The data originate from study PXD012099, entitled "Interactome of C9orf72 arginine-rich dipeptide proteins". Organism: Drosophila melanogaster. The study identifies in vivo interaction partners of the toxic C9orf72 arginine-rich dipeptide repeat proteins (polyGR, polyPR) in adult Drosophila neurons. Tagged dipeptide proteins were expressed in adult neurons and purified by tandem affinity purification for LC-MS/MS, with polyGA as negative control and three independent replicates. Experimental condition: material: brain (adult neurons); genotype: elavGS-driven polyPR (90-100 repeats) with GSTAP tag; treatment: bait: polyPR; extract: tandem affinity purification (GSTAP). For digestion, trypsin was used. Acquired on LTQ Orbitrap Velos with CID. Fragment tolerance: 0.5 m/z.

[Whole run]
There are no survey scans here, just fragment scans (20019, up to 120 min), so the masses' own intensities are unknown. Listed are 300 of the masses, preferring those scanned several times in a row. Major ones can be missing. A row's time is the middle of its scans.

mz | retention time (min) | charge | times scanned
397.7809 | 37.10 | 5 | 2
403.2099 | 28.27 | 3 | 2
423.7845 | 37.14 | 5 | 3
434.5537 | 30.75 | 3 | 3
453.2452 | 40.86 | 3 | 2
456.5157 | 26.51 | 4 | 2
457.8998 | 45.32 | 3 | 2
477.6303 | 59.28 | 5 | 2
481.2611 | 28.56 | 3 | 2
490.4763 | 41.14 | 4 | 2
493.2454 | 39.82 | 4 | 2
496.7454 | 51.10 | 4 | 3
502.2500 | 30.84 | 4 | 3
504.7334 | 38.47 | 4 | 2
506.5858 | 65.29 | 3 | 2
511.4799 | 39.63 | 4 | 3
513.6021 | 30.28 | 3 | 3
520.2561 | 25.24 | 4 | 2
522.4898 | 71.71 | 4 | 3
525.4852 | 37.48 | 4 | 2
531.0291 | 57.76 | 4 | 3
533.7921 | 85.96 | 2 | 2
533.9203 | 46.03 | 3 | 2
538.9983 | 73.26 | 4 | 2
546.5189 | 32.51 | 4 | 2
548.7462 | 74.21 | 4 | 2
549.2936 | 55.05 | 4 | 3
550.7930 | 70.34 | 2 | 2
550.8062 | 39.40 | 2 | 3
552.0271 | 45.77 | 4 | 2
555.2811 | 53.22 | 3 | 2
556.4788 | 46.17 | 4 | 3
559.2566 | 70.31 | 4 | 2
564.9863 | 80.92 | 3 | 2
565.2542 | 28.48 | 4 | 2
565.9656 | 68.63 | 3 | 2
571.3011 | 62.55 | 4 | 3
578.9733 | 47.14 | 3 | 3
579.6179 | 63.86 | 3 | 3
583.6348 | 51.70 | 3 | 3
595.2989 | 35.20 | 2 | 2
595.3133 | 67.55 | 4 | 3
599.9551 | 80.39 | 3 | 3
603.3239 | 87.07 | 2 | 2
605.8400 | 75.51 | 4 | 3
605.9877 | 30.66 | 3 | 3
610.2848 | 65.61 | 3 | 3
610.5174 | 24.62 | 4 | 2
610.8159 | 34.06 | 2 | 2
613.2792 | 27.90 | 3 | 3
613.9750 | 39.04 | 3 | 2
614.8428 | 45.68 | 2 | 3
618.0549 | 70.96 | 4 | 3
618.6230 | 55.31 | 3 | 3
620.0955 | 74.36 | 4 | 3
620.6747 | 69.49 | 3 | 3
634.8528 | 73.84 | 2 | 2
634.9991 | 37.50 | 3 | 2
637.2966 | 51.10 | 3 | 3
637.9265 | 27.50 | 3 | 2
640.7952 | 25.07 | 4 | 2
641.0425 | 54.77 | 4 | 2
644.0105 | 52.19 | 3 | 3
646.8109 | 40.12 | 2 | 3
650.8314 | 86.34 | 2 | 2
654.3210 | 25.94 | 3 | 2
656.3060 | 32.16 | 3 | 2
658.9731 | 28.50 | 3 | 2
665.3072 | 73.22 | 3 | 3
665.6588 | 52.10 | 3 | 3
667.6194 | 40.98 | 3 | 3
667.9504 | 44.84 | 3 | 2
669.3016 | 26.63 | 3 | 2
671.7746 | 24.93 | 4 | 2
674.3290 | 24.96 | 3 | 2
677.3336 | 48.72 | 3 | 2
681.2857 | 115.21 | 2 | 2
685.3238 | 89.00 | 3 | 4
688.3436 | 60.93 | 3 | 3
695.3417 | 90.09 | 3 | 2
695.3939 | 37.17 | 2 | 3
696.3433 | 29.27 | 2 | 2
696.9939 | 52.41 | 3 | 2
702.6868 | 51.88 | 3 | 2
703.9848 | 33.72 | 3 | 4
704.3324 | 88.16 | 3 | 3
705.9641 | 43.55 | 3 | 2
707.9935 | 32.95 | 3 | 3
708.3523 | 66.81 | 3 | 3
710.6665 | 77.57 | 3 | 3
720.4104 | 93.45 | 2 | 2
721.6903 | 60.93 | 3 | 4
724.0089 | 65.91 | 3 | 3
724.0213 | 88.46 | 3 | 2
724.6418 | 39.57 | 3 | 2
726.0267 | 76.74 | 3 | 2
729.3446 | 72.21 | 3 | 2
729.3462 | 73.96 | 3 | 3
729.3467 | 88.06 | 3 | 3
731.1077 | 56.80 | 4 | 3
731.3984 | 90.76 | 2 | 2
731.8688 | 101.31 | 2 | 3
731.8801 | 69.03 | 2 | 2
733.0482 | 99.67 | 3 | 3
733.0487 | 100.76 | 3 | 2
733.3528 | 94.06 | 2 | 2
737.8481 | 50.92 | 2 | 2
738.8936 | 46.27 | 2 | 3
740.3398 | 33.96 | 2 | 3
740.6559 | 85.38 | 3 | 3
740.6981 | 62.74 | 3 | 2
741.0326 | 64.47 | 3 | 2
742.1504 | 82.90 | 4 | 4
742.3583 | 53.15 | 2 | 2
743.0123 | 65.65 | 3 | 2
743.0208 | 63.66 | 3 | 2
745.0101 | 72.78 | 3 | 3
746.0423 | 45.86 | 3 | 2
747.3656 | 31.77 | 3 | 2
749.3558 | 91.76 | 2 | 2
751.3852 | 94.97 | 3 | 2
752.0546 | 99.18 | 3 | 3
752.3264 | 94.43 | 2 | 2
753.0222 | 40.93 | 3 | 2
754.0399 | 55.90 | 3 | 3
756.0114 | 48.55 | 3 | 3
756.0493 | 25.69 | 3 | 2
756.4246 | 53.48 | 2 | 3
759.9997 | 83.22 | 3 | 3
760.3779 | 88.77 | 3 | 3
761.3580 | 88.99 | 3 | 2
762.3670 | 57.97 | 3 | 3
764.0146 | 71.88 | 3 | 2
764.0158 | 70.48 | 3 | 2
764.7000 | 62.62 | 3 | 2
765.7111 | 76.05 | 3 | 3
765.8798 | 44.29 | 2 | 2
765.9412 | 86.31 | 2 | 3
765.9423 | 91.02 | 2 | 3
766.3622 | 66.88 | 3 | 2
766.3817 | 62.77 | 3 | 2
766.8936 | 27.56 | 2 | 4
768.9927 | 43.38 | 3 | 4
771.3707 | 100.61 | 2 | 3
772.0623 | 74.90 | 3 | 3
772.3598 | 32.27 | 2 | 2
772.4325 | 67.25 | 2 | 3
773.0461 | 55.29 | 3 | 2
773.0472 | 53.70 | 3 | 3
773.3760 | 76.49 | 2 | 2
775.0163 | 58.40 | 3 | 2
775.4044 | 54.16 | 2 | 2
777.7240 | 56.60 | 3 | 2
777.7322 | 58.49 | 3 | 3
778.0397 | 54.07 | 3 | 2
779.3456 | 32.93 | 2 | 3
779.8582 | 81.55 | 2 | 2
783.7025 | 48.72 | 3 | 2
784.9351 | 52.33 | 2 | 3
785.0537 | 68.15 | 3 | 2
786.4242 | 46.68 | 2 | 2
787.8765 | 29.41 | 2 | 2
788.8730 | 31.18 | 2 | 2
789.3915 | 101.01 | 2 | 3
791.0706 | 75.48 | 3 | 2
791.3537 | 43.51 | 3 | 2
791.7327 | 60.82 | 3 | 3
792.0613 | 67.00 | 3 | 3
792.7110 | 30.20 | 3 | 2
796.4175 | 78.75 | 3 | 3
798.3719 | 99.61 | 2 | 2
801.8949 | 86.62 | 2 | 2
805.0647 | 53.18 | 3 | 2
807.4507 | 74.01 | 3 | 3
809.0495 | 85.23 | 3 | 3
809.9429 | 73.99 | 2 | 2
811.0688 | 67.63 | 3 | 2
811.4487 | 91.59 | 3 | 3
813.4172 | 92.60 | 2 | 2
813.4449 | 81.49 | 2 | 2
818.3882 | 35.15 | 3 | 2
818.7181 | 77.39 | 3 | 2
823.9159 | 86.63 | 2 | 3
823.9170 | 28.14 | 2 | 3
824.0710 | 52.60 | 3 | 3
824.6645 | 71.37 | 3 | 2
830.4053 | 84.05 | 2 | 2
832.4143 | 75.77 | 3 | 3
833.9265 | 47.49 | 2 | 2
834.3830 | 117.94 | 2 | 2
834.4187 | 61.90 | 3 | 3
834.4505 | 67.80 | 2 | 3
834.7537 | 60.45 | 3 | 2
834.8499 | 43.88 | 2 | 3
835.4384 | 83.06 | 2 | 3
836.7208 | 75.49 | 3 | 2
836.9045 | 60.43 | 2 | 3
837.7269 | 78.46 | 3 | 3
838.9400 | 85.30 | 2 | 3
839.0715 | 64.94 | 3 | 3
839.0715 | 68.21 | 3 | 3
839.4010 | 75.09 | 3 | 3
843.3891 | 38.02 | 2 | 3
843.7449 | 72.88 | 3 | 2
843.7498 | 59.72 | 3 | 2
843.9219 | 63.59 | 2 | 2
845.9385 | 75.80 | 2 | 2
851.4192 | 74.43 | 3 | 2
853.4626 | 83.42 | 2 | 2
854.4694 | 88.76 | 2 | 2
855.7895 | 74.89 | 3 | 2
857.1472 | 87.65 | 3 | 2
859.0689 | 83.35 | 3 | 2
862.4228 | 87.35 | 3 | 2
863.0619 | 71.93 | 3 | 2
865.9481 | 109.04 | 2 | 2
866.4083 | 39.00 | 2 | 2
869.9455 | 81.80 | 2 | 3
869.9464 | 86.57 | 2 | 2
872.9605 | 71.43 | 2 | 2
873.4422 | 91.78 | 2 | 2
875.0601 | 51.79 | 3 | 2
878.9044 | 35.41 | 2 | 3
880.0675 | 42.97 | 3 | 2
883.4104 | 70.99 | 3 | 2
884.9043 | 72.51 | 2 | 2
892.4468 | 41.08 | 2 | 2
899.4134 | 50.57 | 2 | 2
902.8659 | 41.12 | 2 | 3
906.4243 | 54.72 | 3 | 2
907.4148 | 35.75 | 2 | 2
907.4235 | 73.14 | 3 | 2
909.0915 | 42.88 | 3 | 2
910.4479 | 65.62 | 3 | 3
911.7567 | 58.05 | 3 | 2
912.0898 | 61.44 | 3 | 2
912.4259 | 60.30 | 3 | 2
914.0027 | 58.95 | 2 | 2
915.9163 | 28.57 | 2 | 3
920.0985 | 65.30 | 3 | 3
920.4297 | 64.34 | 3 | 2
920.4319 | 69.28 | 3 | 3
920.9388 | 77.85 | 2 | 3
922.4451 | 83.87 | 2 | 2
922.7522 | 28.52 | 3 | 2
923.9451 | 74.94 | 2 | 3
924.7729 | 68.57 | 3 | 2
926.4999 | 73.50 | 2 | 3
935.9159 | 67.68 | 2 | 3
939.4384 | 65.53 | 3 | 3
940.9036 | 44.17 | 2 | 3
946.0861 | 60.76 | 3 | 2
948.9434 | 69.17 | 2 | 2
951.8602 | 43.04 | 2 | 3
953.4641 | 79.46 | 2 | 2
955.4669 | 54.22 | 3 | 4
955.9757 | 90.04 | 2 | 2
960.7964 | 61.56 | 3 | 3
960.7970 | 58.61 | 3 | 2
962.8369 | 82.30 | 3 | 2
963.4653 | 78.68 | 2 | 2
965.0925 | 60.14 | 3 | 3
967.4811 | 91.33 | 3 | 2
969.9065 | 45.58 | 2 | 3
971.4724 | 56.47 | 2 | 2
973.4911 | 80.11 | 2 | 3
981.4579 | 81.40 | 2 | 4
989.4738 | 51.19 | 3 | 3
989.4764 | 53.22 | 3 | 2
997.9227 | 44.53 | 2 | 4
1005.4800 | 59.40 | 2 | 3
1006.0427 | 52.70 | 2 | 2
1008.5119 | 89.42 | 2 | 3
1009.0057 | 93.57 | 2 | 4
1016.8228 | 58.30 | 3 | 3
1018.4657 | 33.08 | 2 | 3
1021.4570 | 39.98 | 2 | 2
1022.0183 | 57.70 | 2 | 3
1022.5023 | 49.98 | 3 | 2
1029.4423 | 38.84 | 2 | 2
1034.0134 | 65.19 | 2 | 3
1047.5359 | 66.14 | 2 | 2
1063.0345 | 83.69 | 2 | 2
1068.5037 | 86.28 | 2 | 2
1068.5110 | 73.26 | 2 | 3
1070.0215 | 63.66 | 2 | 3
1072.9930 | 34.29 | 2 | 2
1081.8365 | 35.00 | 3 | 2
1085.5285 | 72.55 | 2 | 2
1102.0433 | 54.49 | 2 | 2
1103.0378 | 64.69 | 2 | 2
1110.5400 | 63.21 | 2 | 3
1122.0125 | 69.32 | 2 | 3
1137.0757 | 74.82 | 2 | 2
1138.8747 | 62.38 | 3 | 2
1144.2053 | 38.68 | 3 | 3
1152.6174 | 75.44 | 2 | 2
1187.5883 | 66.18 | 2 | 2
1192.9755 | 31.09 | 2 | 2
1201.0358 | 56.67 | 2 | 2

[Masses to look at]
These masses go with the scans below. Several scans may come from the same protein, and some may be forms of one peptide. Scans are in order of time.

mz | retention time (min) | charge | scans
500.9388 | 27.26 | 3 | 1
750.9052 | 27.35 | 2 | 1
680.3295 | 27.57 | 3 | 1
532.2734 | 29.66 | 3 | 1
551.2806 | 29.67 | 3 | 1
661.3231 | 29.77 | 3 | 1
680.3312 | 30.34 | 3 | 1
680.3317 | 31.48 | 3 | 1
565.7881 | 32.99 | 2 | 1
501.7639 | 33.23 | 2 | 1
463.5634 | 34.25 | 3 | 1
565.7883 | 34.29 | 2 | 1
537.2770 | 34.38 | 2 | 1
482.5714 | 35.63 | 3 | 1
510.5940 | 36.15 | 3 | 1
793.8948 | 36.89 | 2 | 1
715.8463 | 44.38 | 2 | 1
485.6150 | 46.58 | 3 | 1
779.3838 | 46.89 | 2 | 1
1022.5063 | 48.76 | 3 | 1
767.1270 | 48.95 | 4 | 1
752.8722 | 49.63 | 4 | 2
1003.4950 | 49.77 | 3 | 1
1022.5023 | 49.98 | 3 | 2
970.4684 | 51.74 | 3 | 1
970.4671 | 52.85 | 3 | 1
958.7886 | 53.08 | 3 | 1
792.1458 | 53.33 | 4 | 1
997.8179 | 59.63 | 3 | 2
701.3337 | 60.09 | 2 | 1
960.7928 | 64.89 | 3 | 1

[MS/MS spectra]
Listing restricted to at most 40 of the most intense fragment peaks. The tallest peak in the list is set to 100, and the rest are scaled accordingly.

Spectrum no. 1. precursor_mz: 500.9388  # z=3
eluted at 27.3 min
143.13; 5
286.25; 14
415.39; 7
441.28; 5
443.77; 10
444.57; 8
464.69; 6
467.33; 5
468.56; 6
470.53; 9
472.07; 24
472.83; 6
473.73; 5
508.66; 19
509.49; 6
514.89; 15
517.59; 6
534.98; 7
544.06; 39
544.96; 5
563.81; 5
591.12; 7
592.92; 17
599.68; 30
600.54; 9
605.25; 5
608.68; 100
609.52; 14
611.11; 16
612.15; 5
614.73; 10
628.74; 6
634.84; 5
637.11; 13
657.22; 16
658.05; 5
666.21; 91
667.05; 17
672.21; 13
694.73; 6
Leading candidate: (cam)-LDEAEANALKGGKK (confidence 0.20); or LD(cam)EAEANALKGGKK (confidence 0.15)
These differ only in where the modification sits.
Annotated peaks under the best match:
  443.77 y9^2+
  508.66 y10^2+
  544.06 y11^2+
  608.68 y12^2+
  666.21 y13^2+
  286.25 b2
  143.13 a1

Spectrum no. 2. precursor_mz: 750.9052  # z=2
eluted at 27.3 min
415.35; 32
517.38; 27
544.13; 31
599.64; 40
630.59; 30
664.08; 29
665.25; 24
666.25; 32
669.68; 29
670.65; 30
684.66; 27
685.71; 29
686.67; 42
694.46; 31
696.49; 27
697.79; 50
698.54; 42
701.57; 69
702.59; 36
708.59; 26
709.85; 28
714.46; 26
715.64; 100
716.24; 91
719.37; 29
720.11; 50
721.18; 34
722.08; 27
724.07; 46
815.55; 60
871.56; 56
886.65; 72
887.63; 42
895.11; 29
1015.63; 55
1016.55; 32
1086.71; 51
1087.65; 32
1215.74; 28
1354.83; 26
Leading candidate: LD(cam)EAEANALKGGKK (confidence 0.40); or (cam)-LDEAEANALKGGKK (confidence 0.20); or LDE(cam)AEANALKGGKK (confidence 0.10)
These differ only in where the modification sits.
Annotated peaks under the best match:
  517.38 y5
  630.59 y6
  701.57 y7
  815.55 y8
  886.65 y9
  1015.63 y10
  1086.71 y11
  544.13 y11^2+
  1215.74 y12
  694.46 y13^2+
  415.35 b3
  871.56 b8
  1354.83 b13
  684.66 y7-NH3
  685.71 y13-H2O^2+
  702.59 y7 iso1
  887.63 y9 iso1
  1016.55 y10 iso1
  1087.65 y11 iso1

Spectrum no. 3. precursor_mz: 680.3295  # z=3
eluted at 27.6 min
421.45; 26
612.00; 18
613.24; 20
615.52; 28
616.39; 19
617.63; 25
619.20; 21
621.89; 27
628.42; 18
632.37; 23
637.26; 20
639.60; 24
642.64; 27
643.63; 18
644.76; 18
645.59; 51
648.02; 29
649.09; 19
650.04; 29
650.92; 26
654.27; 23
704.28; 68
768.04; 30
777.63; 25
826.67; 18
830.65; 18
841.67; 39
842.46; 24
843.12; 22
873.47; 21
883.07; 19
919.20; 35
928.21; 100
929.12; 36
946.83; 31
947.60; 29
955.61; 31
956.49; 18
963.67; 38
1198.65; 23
Leading candidate: LAD(cam)ELRAEQDHAQTQEK (confidence 0.35); or LADE(cam)LRAEQDHAQTQEK (confidence 0.35); or LADELRAE(cam)QDHAQTQEK (confidence 0.05)
These differ only in where the modification sits.
Annotated peaks under the best match:
  841.67 y7
  421.45 y7^2+
  777.63 y13^2+
  928.21 y15^2+
  619.20 y15^3+
  963.67 y16^2+
  826.67 b7
  955.61 b8
  1198.65 b10
  768.04 b13^2+
  946.83 b16^2+
  919.20 y15-H2O^2+
  873.47 b15-H2O^2+
  704.28 y6 or b12^2+

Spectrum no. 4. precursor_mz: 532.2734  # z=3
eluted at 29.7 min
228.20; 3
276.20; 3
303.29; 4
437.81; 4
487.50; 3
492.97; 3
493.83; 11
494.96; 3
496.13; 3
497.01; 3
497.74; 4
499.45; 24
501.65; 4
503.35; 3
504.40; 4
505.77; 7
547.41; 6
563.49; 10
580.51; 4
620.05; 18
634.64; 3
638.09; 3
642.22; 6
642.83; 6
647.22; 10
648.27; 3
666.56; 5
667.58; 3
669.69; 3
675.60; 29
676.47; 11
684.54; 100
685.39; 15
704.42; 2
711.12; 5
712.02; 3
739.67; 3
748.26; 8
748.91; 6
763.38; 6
Leading candidate: VKELSFQSEEDRK (confidence 0.99)
Annotated peaks:
  303.29 y2
  547.41 y4
  763.38 y6
  563.49 y9^2+
  620.05 y10^2+
  684.54 y11^2+
  748.26 y12^2+
  499.45 y12^3+
  228.20 b2
  704.42 b6
  647.22 b11^2+
  675.60 y11-H2O^2+

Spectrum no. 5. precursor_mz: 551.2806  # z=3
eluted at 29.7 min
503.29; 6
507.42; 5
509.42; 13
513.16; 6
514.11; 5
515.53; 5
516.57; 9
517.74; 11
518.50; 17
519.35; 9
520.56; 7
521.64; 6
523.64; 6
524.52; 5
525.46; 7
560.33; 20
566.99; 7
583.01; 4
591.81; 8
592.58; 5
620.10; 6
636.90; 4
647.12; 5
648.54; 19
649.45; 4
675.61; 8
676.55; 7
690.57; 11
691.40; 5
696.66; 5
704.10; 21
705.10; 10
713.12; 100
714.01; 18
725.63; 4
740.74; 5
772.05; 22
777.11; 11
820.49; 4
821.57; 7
Leading candidate: VKELSFQSEE(cam)DRK (confidence 0.25); or VKELSFQSEED(cam)RK (confidence 0.25); or VKELSFQSE(cam)EDRK (confidence 0.25)
These differ only in where the modification sits.
Annotated peaks under the best match:
  820.49 y6
  648.54 y10^2+
  713.12 y11^2+
  777.11 y12^2+
  518.50 y12^3+

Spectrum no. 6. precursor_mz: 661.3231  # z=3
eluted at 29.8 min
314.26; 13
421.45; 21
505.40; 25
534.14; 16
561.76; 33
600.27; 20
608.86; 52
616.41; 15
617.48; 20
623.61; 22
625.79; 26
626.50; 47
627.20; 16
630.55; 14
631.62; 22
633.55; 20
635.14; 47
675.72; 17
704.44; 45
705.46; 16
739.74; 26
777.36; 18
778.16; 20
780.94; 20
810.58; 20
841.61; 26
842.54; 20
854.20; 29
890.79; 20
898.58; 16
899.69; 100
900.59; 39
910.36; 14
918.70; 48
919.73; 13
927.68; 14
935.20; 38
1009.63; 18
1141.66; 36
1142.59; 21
Leading candidate: LADELRAEQDHAQTQEK (confidence 0.99)
Annotated peaks:
  505.40 y4
  633.55 y5
  704.44 y6
  841.61 y7
  421.45 y7^2+
  777.36 y13^2+
  561.76 y14^3+
  899.69 y15^2+
  600.27 y15^3+
  935.20 y16^2+
  898.58 b8
  1141.66 b10
  675.72 b12^2+
  739.74 b13^2+
  854.20 b15^2+
  918.70 b16^2+
  616.41 y5-NH3
  1009.63 b9-NH3
  780.94 b14-H2O^2+
  705.46 y6 iso1
  1142.59 b10 iso1

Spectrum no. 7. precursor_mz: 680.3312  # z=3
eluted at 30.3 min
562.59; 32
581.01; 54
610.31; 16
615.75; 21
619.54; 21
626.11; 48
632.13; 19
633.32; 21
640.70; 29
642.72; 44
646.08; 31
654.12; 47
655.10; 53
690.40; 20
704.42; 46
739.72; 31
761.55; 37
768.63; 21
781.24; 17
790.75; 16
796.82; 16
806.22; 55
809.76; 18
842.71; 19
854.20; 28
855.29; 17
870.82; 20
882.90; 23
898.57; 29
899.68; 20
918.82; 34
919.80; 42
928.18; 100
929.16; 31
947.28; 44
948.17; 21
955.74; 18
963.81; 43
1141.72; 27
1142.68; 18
Leading candidate: LADELRAEQDHAQTQE(cam)K (confidence 0.40); or LADELRAEQDH(cam)AQTQEK (confidence 0.20); or LADELRAEQD(cam)HAQTQEK (confidence 0.05)
These differ only in where the modification sits.
Annotated peaks under the best match:
  690.40 y5
  761.55 y6
  806.22 y13^2+
  870.82 y14^2+
  581.01 y14^3+
  928.18 y15^2+
  963.81 y16^2+
  739.72 b13^2+
  854.20 b15^2+
  947.28 b16^2+
  781.24 b14-H2O^2+
  898.57 y7 or b8
  1141.72 b10 or y9

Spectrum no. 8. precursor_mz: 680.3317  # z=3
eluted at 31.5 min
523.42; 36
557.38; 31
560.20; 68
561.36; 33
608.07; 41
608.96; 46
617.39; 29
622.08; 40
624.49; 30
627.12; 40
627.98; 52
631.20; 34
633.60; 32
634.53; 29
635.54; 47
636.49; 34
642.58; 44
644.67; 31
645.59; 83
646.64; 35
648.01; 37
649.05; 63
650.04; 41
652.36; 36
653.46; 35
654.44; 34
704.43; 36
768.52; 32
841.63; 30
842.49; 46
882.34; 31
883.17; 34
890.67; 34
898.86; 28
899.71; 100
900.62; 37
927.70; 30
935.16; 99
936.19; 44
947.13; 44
Against scan 6, the neutral mass is about 57.03 Da heavier. Recurring here: that scan's y6, y15^2+ and y16^2+. Moved by the same mass, divided by the ion's charge: scan 6's b15^2+ to 882.34, b16^2+ to 947.13.
Leading candidate: (cam)-LADELRAEQDHAQTQEK (confidence 0.55)
Annotated peaks:
  704.43 y6
  899.71 y15^2+
  935.16 y16^2+
  882.34 b15^2+
  947.13 b16^2+

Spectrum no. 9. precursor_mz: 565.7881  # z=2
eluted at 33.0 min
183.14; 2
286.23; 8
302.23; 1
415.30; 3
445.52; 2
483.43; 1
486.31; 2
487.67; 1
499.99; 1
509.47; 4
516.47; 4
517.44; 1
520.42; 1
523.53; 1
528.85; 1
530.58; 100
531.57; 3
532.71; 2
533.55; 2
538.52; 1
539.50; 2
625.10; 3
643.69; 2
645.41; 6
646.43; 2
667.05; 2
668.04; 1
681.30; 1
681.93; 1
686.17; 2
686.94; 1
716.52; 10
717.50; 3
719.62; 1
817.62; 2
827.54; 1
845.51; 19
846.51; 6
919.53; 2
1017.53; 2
Leading candidate: LD(cam)EAEANALK (confidence 0.85)
Annotated peaks:
  516.47 y5
  645.41 y6
  716.52 y7
  845.51 y8
  509.47 y9^2+
  286.23 b2
  415.30 b3
  486.31 b4
  517.44 y5 iso1
  646.43 y6 iso1
  717.50 y7 iso1
  846.51 y8 iso1

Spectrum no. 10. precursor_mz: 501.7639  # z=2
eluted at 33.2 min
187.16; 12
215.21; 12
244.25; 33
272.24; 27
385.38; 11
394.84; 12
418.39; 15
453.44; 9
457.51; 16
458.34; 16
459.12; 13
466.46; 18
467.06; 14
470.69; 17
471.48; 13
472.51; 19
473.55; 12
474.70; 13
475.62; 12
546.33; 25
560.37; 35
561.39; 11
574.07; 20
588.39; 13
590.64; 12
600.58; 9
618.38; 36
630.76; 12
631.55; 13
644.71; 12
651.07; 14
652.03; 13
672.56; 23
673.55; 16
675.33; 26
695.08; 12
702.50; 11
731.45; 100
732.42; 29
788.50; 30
Leading candidate: TLLEQAD(cam)R (confidence 0.40); or (cam)-TLLEQADR (confidence 0.15)
These differ only in where the modification sits.
Annotated peaks under the best match:
  418.39 y3
  546.33 y4
  675.33 y5
  788.50 y6
  394.84 y6^2+
  215.21 b2
  457.51 b4
  187.16 a2

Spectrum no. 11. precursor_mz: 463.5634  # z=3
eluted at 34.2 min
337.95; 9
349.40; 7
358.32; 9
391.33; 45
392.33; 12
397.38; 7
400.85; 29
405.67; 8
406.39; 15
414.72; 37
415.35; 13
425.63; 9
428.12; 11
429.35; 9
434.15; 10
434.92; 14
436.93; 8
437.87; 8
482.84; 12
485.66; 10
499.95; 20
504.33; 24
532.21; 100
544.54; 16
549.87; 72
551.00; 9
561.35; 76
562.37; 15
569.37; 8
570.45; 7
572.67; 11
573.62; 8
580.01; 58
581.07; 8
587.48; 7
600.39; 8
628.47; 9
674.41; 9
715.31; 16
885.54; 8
Leading candidate: DDAREQLGISER (confidence 0.99)
Annotated peaks:
  391.33 y3
  504.33 y4
  561.35 y5
  674.41 y6
  337.95 y6^2+
  544.54 y9^2+
  580.01 y10^2+
  425.63 y11^3+
  587.48 b5
  715.31 b6
  358.32 b6^2+
  414.72 b7^2+
  885.54 b8
  499.95 b9^2+
  628.47 y11-H2O^2+
  569.37 b5-H2O
  349.40 b6-H2O^2+
  392.33 y3 iso1
  562.37 y5 iso1

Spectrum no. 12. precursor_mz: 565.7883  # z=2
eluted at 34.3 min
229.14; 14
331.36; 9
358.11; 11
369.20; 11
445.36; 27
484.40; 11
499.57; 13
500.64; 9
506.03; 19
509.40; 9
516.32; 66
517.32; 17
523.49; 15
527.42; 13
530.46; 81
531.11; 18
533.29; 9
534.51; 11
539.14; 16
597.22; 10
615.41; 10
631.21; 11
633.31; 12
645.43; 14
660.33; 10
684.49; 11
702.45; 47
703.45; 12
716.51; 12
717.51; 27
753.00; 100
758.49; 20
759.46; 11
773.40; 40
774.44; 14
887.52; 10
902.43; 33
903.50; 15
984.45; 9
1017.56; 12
Leading candidate: LDEAE(cam)ANALK (confidence 0.75)
Annotated peaks:
  331.36 y3
  445.36 y4
  516.32 y5
  702.45 y6
  773.40 y7
  902.43 y8
  1017.56 y9
  509.40 y9^2+
  229.14 b2
  358.11 b3
  615.41 b5
  984.45 b9
  597.22 b5-H2O
  517.32 y5 iso1
  703.45 y6 iso1
  774.44 y7 iso1
  903.50 y8 iso1

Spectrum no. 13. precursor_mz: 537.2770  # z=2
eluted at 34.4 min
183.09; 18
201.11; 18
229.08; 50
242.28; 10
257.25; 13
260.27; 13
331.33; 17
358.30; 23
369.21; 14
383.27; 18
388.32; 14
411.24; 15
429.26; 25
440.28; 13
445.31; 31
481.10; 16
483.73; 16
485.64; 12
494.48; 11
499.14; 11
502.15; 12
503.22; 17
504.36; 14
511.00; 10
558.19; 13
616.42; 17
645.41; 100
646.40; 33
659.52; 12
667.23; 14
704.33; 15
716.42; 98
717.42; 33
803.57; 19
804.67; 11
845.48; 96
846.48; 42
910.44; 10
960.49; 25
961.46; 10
Against scan 9, the neutral mass is about 57.02 Da lighter. The peaks in common include scan 9's y6, y7 and y8. Moved by the same mass: scan 9's b2 to 229.08, b3 to 358.30, b4 to 429.26.
Leading candidate: LDEAEANALK (confidence 0.99)
Annotated peaks:
  260.27 y2
  331.33 y3
  445.31 y4
  645.41 y6
  716.42 y7
  845.48 y8
  960.49 y9
  229.08 b2
  358.30 b3
  429.26 b4
  558.19 b5
  242.28 y2-H2O
  411.24 b4-H2O
  910.44 b9-NH3
  201.11 a2
  646.40 y6 iso1
  717.42 y7 iso1
  846.48 y8 iso1
  961.46 y9 iso1

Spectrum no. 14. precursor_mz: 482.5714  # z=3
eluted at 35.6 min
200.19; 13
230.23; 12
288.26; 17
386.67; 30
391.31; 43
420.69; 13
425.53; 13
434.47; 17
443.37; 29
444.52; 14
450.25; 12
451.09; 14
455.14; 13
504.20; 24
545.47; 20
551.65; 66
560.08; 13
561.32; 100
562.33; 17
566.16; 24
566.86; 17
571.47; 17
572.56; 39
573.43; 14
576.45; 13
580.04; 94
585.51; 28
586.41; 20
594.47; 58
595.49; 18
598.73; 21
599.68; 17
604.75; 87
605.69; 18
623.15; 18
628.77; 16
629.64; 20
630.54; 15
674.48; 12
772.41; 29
Leading candidate: DD(cam)AREQLGISER (confidence 0.30); or D(cam)DAREQLGISER (confidence 0.25); or (cam)-DDAREQLGISER (confidence 0.15)
These differ only in where the modification sits.
Annotated peaks under the best match:
  391.31 y3
  504.20 y4
  561.32 y5
  674.48 y6
  580.04 y10^2+
  288.26 b2
  772.41 b6
  386.67 b6^2+
  443.37 b7^2+
  434.47 b7-H2O^2+
  562.33 y5 iso1

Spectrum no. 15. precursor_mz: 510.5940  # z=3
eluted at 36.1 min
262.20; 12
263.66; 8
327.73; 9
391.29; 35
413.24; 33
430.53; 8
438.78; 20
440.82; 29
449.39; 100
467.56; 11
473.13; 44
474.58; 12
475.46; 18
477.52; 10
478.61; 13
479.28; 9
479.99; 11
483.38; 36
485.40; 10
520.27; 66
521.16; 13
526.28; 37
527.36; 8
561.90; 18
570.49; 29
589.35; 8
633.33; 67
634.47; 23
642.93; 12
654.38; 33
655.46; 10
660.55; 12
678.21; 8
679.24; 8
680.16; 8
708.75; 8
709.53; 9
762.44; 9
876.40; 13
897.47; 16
Leading candidate: RANALQNELEESR (confidence 0.99)
Annotated peaks:
  262.20 y2
  391.29 y3
  520.27 y4
  633.33 y5
  762.44 y6
  876.40 y7
  438.78 y7^2+
  413.24 b4
  526.28 b5
  263.66 b5^2+
  654.38 b6
  327.73 b6^2+
  897.47 b8
  449.39 b8^2+
  570.49 b10^2+
  521.16 y4 iso1
  527.36 b5 iso1
  634.47 y5 iso1
  655.46 b6 iso1

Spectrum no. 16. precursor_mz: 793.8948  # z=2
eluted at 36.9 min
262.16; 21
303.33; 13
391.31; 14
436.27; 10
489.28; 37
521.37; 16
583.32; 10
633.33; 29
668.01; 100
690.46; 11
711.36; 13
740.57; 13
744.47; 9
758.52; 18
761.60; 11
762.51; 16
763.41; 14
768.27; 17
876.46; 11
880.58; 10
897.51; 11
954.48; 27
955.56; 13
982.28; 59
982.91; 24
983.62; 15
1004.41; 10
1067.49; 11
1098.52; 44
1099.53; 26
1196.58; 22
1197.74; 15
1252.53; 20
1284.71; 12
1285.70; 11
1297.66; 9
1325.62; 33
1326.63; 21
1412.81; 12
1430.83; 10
Leading candidate: (cam)-RANALQNELEESR (confidence 0.45)
Annotated peaks:
  262.16 y2
  391.31 y3
  633.33 y5
  762.51 y6
  876.46 y7
  1004.41 y8
  583.32 b5
  711.36 b6
  954.48 b8
  1067.49 b9
  1196.58 b10
  1325.62 b11
  1412.81 b12
  1284.71 y11-H2O
  1297.66 a11
  955.56 b8 iso1
  1197.74 b10 iso1
  1285.70 y11-H2O iso1
  1326.63 b11 iso1

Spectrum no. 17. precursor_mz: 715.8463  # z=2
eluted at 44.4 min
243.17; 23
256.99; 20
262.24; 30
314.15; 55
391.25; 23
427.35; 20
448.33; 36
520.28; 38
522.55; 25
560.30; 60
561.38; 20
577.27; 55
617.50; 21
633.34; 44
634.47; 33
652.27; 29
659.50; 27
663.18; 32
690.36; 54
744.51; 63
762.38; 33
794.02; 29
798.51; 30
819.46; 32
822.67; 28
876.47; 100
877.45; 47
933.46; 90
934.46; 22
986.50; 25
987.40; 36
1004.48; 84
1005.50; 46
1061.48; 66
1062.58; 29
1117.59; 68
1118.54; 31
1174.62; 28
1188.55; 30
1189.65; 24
Leading candidate: none found

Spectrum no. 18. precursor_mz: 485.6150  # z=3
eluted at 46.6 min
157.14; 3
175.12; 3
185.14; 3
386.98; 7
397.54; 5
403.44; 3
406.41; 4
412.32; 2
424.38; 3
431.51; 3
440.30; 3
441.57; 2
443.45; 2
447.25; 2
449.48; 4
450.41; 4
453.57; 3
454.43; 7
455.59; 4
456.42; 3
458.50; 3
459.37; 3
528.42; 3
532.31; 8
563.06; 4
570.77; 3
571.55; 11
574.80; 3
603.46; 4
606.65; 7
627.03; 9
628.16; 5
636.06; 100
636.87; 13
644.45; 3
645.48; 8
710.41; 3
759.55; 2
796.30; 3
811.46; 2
Leading candidate: ALEQQIKELQVR (confidence 0.99)
Annotated peaks:
  175.12 y1
  644.45 y5
  386.98 y6^2+
  443.45 y7^2+
  571.55 y9^2+
  636.06 y10^2+
  185.14 b2
  811.46 b7
  406.41 b7^2+
  627.03 y10-H2O^2+

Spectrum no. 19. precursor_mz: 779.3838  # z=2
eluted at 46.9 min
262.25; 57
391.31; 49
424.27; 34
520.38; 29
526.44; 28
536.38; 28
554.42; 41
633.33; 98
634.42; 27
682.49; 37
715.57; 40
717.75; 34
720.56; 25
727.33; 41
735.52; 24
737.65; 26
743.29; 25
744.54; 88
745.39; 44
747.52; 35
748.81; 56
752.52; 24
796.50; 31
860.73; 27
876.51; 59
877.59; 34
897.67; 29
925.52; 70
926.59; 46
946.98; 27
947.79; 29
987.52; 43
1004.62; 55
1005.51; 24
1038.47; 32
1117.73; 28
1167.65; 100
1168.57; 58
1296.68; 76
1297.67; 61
Relative to scan 15, the neutral mass is about 27.99 Da heavier. Shared peaks include that scan's y2, y3, y4, y5 and y7. Moved by the same mass: that scan's b5 to 554.42, b6 to 682.49, b8 to 925.52.
Leading candidate: (fo)-RANALQNELEESR (confidence 0.85)
Annotated peaks:
  262.25 y2
  391.31 y3
  520.38 y4
  633.33 y5
  876.51 y7
  1004.62 y8
  1117.73 y9
  554.42 b5
  682.49 b6
  796.50 b7
  925.52 b8
  1167.65 b10
  1296.68 b11
  424.27 b4-NH3
  536.38 b5-H2O
  526.44 a5
  634.42 y5 iso1
  877.59 y7 iso1
  926.59 b8 iso1
  1005.51 y8 iso1
  1168.57 b10 iso1
  1297.67 b11 iso1

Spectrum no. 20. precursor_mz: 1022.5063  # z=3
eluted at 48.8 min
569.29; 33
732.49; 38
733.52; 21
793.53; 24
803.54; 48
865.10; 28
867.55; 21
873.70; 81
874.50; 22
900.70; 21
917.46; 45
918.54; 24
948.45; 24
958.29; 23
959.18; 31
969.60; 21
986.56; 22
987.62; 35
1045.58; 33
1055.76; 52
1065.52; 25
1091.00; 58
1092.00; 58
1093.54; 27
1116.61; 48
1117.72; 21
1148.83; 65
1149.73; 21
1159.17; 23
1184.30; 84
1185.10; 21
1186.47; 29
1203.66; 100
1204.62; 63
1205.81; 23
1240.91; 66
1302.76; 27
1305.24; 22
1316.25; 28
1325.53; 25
Leading candidate: QAEQELADAH(cam)EQLNEVSAQNASISAAKR (confidence 0.15); or QAEQELADAHEQLNE(cam)VSAQNASISAAKR (confidence 0.15); or QAEQELADAHE(cam)QLNEVSAQNASISAAKR (confidence 0.10)
These differ only in where the modification sits.
Annotated peaks under the best match:
  732.49 y7
  803.54 y8
  917.46 y9
  1045.58 y10
  1116.61 y11
  1203.66 y12
  1302.76 y13
  1055.76 y19^2+
  1091.00 y20^2+
  1148.83 y21^2+
  1184.30 y22^2+
  1240.91 y23^2+
  1305.24 y24^2+
  733.52 y7 iso1
  918.54 y9 iso1
  1117.72 y11 iso1
  1204.62 y12 iso1

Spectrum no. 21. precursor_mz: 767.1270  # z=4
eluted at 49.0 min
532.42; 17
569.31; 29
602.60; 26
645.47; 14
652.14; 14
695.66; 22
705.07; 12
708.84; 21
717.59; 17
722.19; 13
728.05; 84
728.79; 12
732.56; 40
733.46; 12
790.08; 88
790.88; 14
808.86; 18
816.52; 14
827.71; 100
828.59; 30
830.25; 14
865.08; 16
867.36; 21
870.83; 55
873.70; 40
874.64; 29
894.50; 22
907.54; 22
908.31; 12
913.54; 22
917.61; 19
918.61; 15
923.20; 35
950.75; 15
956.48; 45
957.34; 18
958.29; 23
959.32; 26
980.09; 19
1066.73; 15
Leading candidate: QAEQELADAH(cam)EQLNEVSAQNASISAAKR (confidence 0.30); or QAEQELAD(cam)AHEQLNEVSAQNASISAAKR (confidence 0.10); or QAEQELADAHE(cam)QLNEVSAQNASISAAKR (confidence 0.10); or (cam)-QAEQELADAHEQLNEVSAQNASISAAKR (confidence 0.10)
These differ only in where the modification sits.
Annotated peaks under the best match:
  532.42 y5
  645.47 y6
  732.56 y7
  917.61 y9
  602.60 y12^2+
  652.14 y13^2+
  830.25 y16^2+
  728.05 y20^3+
  790.08 y22^3+
  827.71 y23^3+
  870.83 y24^3+
  913.54 y25^3+
  980.09 y27^3+
  956.48 b9
  569.31 b5-NH3
  867.36 b8-H2O
  873.70 b15-H2O^2+
  923.20 b16-H2O^2+
  733.46 y7 iso1
  957.34 b9 iso1

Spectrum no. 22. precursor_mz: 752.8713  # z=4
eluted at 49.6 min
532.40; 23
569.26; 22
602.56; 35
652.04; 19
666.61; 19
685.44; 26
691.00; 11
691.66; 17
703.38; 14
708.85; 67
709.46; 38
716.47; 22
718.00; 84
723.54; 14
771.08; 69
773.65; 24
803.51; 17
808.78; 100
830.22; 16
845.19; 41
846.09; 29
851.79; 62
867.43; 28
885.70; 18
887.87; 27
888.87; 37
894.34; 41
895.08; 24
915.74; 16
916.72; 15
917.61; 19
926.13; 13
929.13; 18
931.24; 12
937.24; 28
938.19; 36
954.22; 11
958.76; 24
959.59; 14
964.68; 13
Leading candidate: QAEQELADAHEQLNEVSAQNASISAAKR (confidence 0.99)
Annotated peaks:
  532.40 y5
  803.51 y8
  917.61 y9
  602.56 y12^2+
  652.04 y13^2+
  716.47 y14^2+
  773.65 y15^2+
  830.22 y16^2+
  958.76 y18^2+
  708.85 y20^3+
  771.08 y22^3+
  808.78 y23^3+
  851.79 y24^3+
  569.26 b5-NH3
  867.43 b8-H2O
  894.34 y17^2+ or y25^3+

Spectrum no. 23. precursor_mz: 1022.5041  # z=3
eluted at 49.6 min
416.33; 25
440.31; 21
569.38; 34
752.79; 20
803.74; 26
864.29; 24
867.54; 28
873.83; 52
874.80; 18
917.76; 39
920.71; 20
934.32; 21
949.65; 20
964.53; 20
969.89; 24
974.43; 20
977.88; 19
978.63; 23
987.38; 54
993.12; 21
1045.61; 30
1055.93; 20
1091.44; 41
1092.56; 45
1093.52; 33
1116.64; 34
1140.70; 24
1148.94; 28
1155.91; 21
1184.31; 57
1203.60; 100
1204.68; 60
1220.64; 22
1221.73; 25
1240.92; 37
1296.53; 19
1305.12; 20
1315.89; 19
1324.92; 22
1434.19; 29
Leading candidate: QAEQELADAHEQLNE(cam)VSAQNASISAAKR (confidence 0.15); or QAEQELADAHE(cam)QLNEVSAQNASISAAKR (confidence 0.15); or QAEQELADAH(cam)EQLNEVSAQNASISAAKR (confidence 0.05)
These differ only in where the modification sits.
Annotated peaks under the best match:
  1045.61 y10
  1116.64 y11
  1203.60 y12
  987.38 y18^2+
  1055.93 y19^2+
  1091.44 y20^2+
  1148.94 y21^2+
  1184.31 y22^2+
  1240.92 y23^2+
  1305.12 y24^2+
  1434.19 y26^2+
  964.53 b27^3+
  440.31 b4-NH3
  1204.68 y12 iso1

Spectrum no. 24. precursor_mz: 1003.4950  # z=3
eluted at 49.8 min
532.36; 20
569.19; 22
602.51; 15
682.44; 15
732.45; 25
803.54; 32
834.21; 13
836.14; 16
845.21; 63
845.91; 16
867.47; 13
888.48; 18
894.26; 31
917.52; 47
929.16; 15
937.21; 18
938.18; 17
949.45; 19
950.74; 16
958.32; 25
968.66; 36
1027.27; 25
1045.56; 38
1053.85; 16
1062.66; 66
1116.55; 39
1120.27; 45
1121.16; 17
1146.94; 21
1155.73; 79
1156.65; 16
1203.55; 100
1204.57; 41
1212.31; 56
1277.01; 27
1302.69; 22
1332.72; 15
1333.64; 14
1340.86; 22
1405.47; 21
Same neutral mass as scan 22, in a different charge state and at about the same time. Recurring here: scan 22's y5, y8, y9, y12^2+ and y18^2+.
Leading candidate: QAEQELADAHEQLNEVSAQNASISAAKR (confidence 0.99)
Annotated peaks:
  532.36 y5
  732.45 y7
  803.54 y8
  917.52 y9
  1045.56 y10
  1116.55 y11
  1203.55 y12
  602.51 y12^2+
  1302.69 y13
  958.32 y18^2+
  1027.27 y19^2+
  1062.66 y20^2+
  1120.27 y21^2+
  1155.73 y22^2+
  1212.31 y23^2+
  1277.01 y24^2+
  1340.86 y25^2+
  1405.47 y26^2+
  937.21 y26^3+
  949.45 y18-H2O^2+
  569.19 b5-NH3
  867.47 b8-H2O
  894.26 y17^2+ or y25^3+
  1204.57 y12 iso1

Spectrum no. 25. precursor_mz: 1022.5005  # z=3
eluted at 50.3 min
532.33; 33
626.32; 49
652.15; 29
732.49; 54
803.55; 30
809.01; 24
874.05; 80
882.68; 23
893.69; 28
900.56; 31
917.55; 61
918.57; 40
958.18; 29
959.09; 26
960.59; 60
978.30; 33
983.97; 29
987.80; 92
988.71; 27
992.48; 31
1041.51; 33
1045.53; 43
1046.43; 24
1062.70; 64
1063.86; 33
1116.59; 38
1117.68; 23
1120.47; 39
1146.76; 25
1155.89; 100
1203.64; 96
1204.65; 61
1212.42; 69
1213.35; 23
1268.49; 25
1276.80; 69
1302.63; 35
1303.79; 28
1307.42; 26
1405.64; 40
Leading candidate: (cam)-QAEQELADAHEQLNEVSAQNASISAAKR (confidence 0.35); or QAE(cam)QELADAHEQLNEVSAQNASISAAKR (confidence 0.25); or QAEQE(cam)LADAHEQLNEVSAQNASISAAKR (confidence 0.10)
These differ only in where the modification sits.
Annotated peaks under the best match:
  532.33 y5
  732.49 y7
  803.55 y8
  917.55 y9
  1045.53 y10
  1116.59 y11
  1203.64 y12
  1302.63 y13
  652.15 y13^2+
  1062.70 y20^2+
  1120.47 y21^2+
  1155.89 y22^2+
  1212.42 y23^2+
  1276.80 y24^2+
  1405.64 y26^2+
  882.68 b15^2+
  1146.76 y22-H2O^2+
  809.01 b14-H2O^2+
  918.57 y9 iso1
  1046.43 y10 iso1
  1117.68 y11 iso1
  1204.65 y12 iso1
  1303.79 y13 iso1

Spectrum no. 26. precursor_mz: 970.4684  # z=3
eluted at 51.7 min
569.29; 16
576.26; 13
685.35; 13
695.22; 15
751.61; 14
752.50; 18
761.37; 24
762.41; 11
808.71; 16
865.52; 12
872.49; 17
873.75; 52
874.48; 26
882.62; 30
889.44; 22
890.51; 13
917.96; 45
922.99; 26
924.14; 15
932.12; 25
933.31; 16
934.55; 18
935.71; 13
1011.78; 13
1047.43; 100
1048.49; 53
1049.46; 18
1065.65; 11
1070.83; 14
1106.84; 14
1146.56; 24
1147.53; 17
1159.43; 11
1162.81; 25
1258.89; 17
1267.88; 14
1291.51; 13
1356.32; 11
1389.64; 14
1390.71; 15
Leading candidate: QAEQELADAH(cam)EQLNEVSAQNASISAAK (confidence 0.15); or QAEQELAD(cam)AHEQLNEVSAQNASISAAK (confidence 0.10); or QAEQELADAHE(cam)QLNEVSAQNASISAAK (confidence 0.10)
These differ only in where the modification sits.
Annotated peaks under the best match:
  576.26 y6
  761.37 y8
  889.44 y9
  1047.43 y11
  1146.56 y12
  1389.64 y14
  1070.83 y20^2+
  1162.81 y22^2+
  1291.51 y24^2+
  882.62 b15^2+
  932.12 b16^2+
  1267.88 b23^2+
  922.99 b16-H2O^2+
  873.75 b15-H2O^2+ or b15-NH3^2+
  762.41 y8 iso1
  890.51 y9 iso1
  1048.49 y11 iso1
  1147.53 y12 iso1

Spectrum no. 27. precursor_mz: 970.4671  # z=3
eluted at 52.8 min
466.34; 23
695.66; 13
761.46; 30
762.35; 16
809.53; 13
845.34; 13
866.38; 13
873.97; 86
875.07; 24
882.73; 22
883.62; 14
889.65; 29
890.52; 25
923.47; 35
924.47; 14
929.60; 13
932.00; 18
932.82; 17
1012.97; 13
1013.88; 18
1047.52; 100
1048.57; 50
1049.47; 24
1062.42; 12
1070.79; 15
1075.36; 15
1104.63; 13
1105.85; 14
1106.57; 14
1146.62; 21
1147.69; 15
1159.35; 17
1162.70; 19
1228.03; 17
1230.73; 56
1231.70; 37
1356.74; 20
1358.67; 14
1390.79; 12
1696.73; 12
Leading candidate: QAEQELADAH(cam)EQLNEVSAQNASISAAK (confidence 0.20); or QAEQELADAHE(cam)QLNEVSAQNASISAAK (confidence 0.10); or QAEQELADAHEQLNE(cam)VSAQNASISAAK (confidence 0.10)
These differ only in where the modification sits.
Annotated peaks under the best match:
  761.46 y8
  889.65 y9
  1047.52 y11
  1146.62 y12
  695.66 y14^2+
  1012.97 y19^2+
  1070.79 y20^2+
  1162.70 y22^2+
  882.73 b15^2+
  932.00 b16^2+
  1075.36 b19^2+
  762.35 y8 iso1
  1048.57 y11 iso1
  1147.69 y12 iso1

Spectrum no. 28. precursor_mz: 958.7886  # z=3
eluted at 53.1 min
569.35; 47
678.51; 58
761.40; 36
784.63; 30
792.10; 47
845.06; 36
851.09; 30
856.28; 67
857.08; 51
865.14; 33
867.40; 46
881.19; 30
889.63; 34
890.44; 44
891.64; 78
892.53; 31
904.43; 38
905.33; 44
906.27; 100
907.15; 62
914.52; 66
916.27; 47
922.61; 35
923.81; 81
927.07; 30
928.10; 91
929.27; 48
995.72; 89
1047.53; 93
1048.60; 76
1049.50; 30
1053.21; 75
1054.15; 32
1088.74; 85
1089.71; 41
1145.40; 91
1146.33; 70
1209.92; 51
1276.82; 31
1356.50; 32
Leading candidate: QAEQELADAHEQLNEVSAQNASISAAK with a sodium ion in place of a proton (+21.982 Da) (unlocalised) (confidence 0.40)
Annotated peaks:
  761.40 y8
  889.63 y9
  1047.53 y11
  891.64 y17^2+
  995.72 y19^2+
  1053.21 y20^2+
  1088.74 y21^2+
  1145.40 y22^2+
  1209.92 y23^2+
  916.27 y26^3+
  865.14 b15^2+
  914.52 b16^2+
  1048.60 y11 iso1

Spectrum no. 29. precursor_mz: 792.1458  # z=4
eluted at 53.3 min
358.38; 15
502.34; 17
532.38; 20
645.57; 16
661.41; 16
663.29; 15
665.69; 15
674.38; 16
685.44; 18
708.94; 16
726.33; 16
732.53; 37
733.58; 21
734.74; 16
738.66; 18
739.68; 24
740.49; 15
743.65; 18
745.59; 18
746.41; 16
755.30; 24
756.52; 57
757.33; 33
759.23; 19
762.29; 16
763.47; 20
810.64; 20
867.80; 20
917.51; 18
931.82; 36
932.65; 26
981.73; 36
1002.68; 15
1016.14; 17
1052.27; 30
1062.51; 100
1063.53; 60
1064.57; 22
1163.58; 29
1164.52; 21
Leading candidate: RQAEQELADAHEQLNEVSAQNASISAAKR selected as M+1 (confidence 0.65); or RQAEQ(deam)ELADAHEQLNEVSAQNASISAAKR (confidence 0.05); or RQ(deam)AEQELADAHEQLNEVSAQNASISAAKR (confidence 0.05)
Annotated peaks under the best match:
  532.38 y5
  645.57 y6
  732.53 y7
  917.51 y9
  685.44 y19^3+
  1062.51 y20^2+
  708.94 y20^3+
  810.64 b14^2+
  867.80 b15^2+
  981.73 b17^2+
  1016.14 b18-H2O^2+
  733.58 y7 iso1

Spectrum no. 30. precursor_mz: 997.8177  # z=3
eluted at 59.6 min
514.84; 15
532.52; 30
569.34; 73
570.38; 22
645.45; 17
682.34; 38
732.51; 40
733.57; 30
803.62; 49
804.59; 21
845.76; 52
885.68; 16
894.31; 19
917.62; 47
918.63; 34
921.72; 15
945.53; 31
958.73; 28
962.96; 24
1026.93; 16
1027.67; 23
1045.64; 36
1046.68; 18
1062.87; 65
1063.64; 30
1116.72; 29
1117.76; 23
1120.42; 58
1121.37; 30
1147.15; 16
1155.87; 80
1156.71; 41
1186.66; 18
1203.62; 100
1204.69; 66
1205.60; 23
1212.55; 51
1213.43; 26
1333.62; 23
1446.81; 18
Relative to scan 22, the neutral mass is about 17.02 Da lighter. Shared peaks include that scan's y5, y8, y9 and y18^2+.
Leading candidate: (pyro)-QAEQELADAHEQLNEVSAQNASISAAKR (confidence 0.99)
Annotated peaks:
  532.52 y5
  645.45 y6
  732.51 y7
  803.62 y8
  917.62 y9
  1045.64 y10
  1116.72 y11
  1203.62 y12
  958.73 y18^2+
  1026.93 y19^2+
  1062.87 y20^2+
  1120.42 y21^2+
  1155.87 y22^2+
  1212.55 y23^2+
  569.34 b5
  682.34 b6
  1333.62 b12
  1446.81 b13
  845.76 b15^2+
  1186.66 y12-NH3
  894.31 y17^2+ or y25^3+
  570.38 b5 iso1
  804.59 y8 iso1
  918.63 y9 iso1
  1046.68 y10 iso1
  1117.76 y11 iso1
  1204.69 y12 iso1

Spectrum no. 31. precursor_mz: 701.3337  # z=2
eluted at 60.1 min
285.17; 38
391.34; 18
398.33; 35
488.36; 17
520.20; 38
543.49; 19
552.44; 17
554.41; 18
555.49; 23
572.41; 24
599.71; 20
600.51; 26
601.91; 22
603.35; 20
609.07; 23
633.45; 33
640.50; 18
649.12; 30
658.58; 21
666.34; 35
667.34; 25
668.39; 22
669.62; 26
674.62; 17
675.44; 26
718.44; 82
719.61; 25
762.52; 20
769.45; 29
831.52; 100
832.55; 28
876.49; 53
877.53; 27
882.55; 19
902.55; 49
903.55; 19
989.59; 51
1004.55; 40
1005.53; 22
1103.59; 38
Compared with scan 19, this peptide measures about 156.10 Da lighter. The peaks in common include that scan's y3, y4, y5, y7 and y8. Moved by the same mass: scan 19's b5 to 398.33 (b4 here), b7 to 640.50 (b6 here), b8 to 769.45 (b7 here).
Leading candidate: (fo)-ANALQNELEESR (confidence 0.75)
Annotated peaks:
  391.34 y3
  520.20 y4
  633.45 y5
  762.52 y6
  876.49 y7
  1004.55 y8
  285.17 b3
  398.33 b4
  640.50 b6
  769.45 b7
  882.55 b8
  877.53 y7 iso1
  1005.53 y8 iso1

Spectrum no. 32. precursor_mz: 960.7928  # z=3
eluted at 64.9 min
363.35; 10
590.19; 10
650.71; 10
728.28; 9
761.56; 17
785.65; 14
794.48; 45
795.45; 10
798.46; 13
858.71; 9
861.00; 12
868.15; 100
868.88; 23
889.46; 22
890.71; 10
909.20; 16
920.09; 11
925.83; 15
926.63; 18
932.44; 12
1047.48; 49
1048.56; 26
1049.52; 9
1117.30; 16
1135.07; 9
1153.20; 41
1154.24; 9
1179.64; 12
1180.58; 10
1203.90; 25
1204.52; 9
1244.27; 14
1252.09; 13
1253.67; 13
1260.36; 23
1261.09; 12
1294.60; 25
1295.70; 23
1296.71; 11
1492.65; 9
Leading candidate: (fo)-QAEQELADAHEQLNEVSAQNASISAAK (confidence 0.35)
Annotated peaks:
  761.56 y8
  889.46 y9
  1047.48 y11
  798.46 b7
  868.15 b15^2+
  1153.20 b21^2+
  794.48 b14-H2O^2+
  1244.27 b23-H2O^2+
  1048.56 y11 iso1

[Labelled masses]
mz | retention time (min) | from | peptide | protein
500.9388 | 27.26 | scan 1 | (cam)-LDEAEANALKGGKK (only a guess) | Mhc, if the peptide is right
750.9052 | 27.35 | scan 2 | LD(cam)EAEANALKGGKK (only a guess) | Mhc, if the peptide is right
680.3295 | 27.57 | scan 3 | LAD(cam)ELRAEQDHAQTQEK (only a guess) | Mhc, if the peptide is right
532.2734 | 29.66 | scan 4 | VKELSFQSEEDRK | Mhc
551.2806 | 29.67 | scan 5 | VKELSFQSEE(cam)DRK (only a guess) | Mhc, if the peptide is right
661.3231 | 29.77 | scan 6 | LADELRAEQDHAQTQEK | Mhc
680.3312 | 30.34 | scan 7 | LADELRAEQDHAQTQE(cam)K (only a guess) | Mhc, if the peptide is right
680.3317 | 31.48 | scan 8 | (cam)-LADELRAEQDHAQTQEK (uncertain) | Mhc, if the peptide is right
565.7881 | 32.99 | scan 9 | LD(cam)EAEANALK | Mhc
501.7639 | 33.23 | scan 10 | TLLEQAD(cam)R (only a guess) | Mhc, if the peptide is right
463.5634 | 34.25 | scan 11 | DDAREQLGISER | Mhc
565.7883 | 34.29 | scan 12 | LDEAE(cam)ANALK (uncertain) | Mhc, if the peptide is right
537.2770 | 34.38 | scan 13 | LDEAEANALK | Mhc
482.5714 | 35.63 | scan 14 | DD(cam)AREQLGISER (only a guess) | Mhc, if the peptide is right
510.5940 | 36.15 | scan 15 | RANALQNELEESR | Mhc
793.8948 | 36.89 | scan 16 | (cam)-RANALQNELEESR (only a guess) | Mhc, if the peptide is right
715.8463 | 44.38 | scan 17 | unlabelled | -
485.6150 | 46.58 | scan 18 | ALEQQIKELQVR | Mhc
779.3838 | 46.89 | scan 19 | (fo)-RANALQNELEESR | Mhc
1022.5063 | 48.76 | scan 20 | QAEQELADAH(cam)EQLNEVSAQNASISAAKR (only a guess) | Mhc, if the peptide is right
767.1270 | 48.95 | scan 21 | QAEQELADAH(cam)EQLNEVSAQNASISAAKR (only a guess) | Mhc, if the peptide is right
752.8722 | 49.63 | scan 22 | QAEQELADAHEQLNEVSAQNASISAAKR | Mhc
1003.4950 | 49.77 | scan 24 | QAEQELADAHEQLNEVSAQNASISAAKR | Mhc
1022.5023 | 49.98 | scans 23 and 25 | (cam)-QAEQELADAHEQLNEVSAQNASISAAKR (only a guess) | Mhc, if the peptide is right
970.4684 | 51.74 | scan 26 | QAEQELADAH(cam)EQLNEVSAQNASISAAK (only a guess) | Mhc, if the peptide is right
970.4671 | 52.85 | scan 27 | QAEQELADAH(cam)EQLNEVSAQNASISAAK (only a guess) | Mhc, if the peptide is right
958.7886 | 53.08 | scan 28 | QAEQELADAHEQLNEVSAQNASISAAK plus a sodium ion in place of a proton (+21.982 Da), site not determined (only a guess) | Mhc, if the peptide is right
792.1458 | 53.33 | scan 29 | RQAEQELADAHEQLNEVSAQNASISAAKR selected as M+1 (uncertain) | Mhc, if the peptide is right
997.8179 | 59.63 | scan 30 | (pyro)-QAEQELADAHEQLNEVSAQNASISAAKR | Mhc
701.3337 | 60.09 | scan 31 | (fo)-ANALQNELEESR (uncertain) | Mhc, if the peptide is right
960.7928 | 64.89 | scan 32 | (fo)-QAEQELADAHEQLNEVSAQNASISAAK (only a guess) | Mhc, if the peptide is right

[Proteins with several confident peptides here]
- Scans 4, 6, 9, 11, 13, 15, 18, 19, 22, 24 and 30: 7 peptides of Myosin heavy chain, muscle (Mhc, P05661). These scans cover residues 1664-1688, 1700-1727, 1764-1780, 1784-1805 and 1846-1858 of its 1962 residues. Scans 1, 2, 3, 5, 7, 8, 10, 12, 14, 16, 20, 21, 23, 25, 26, 27, 28, 29, 31 and 32 may belong here too.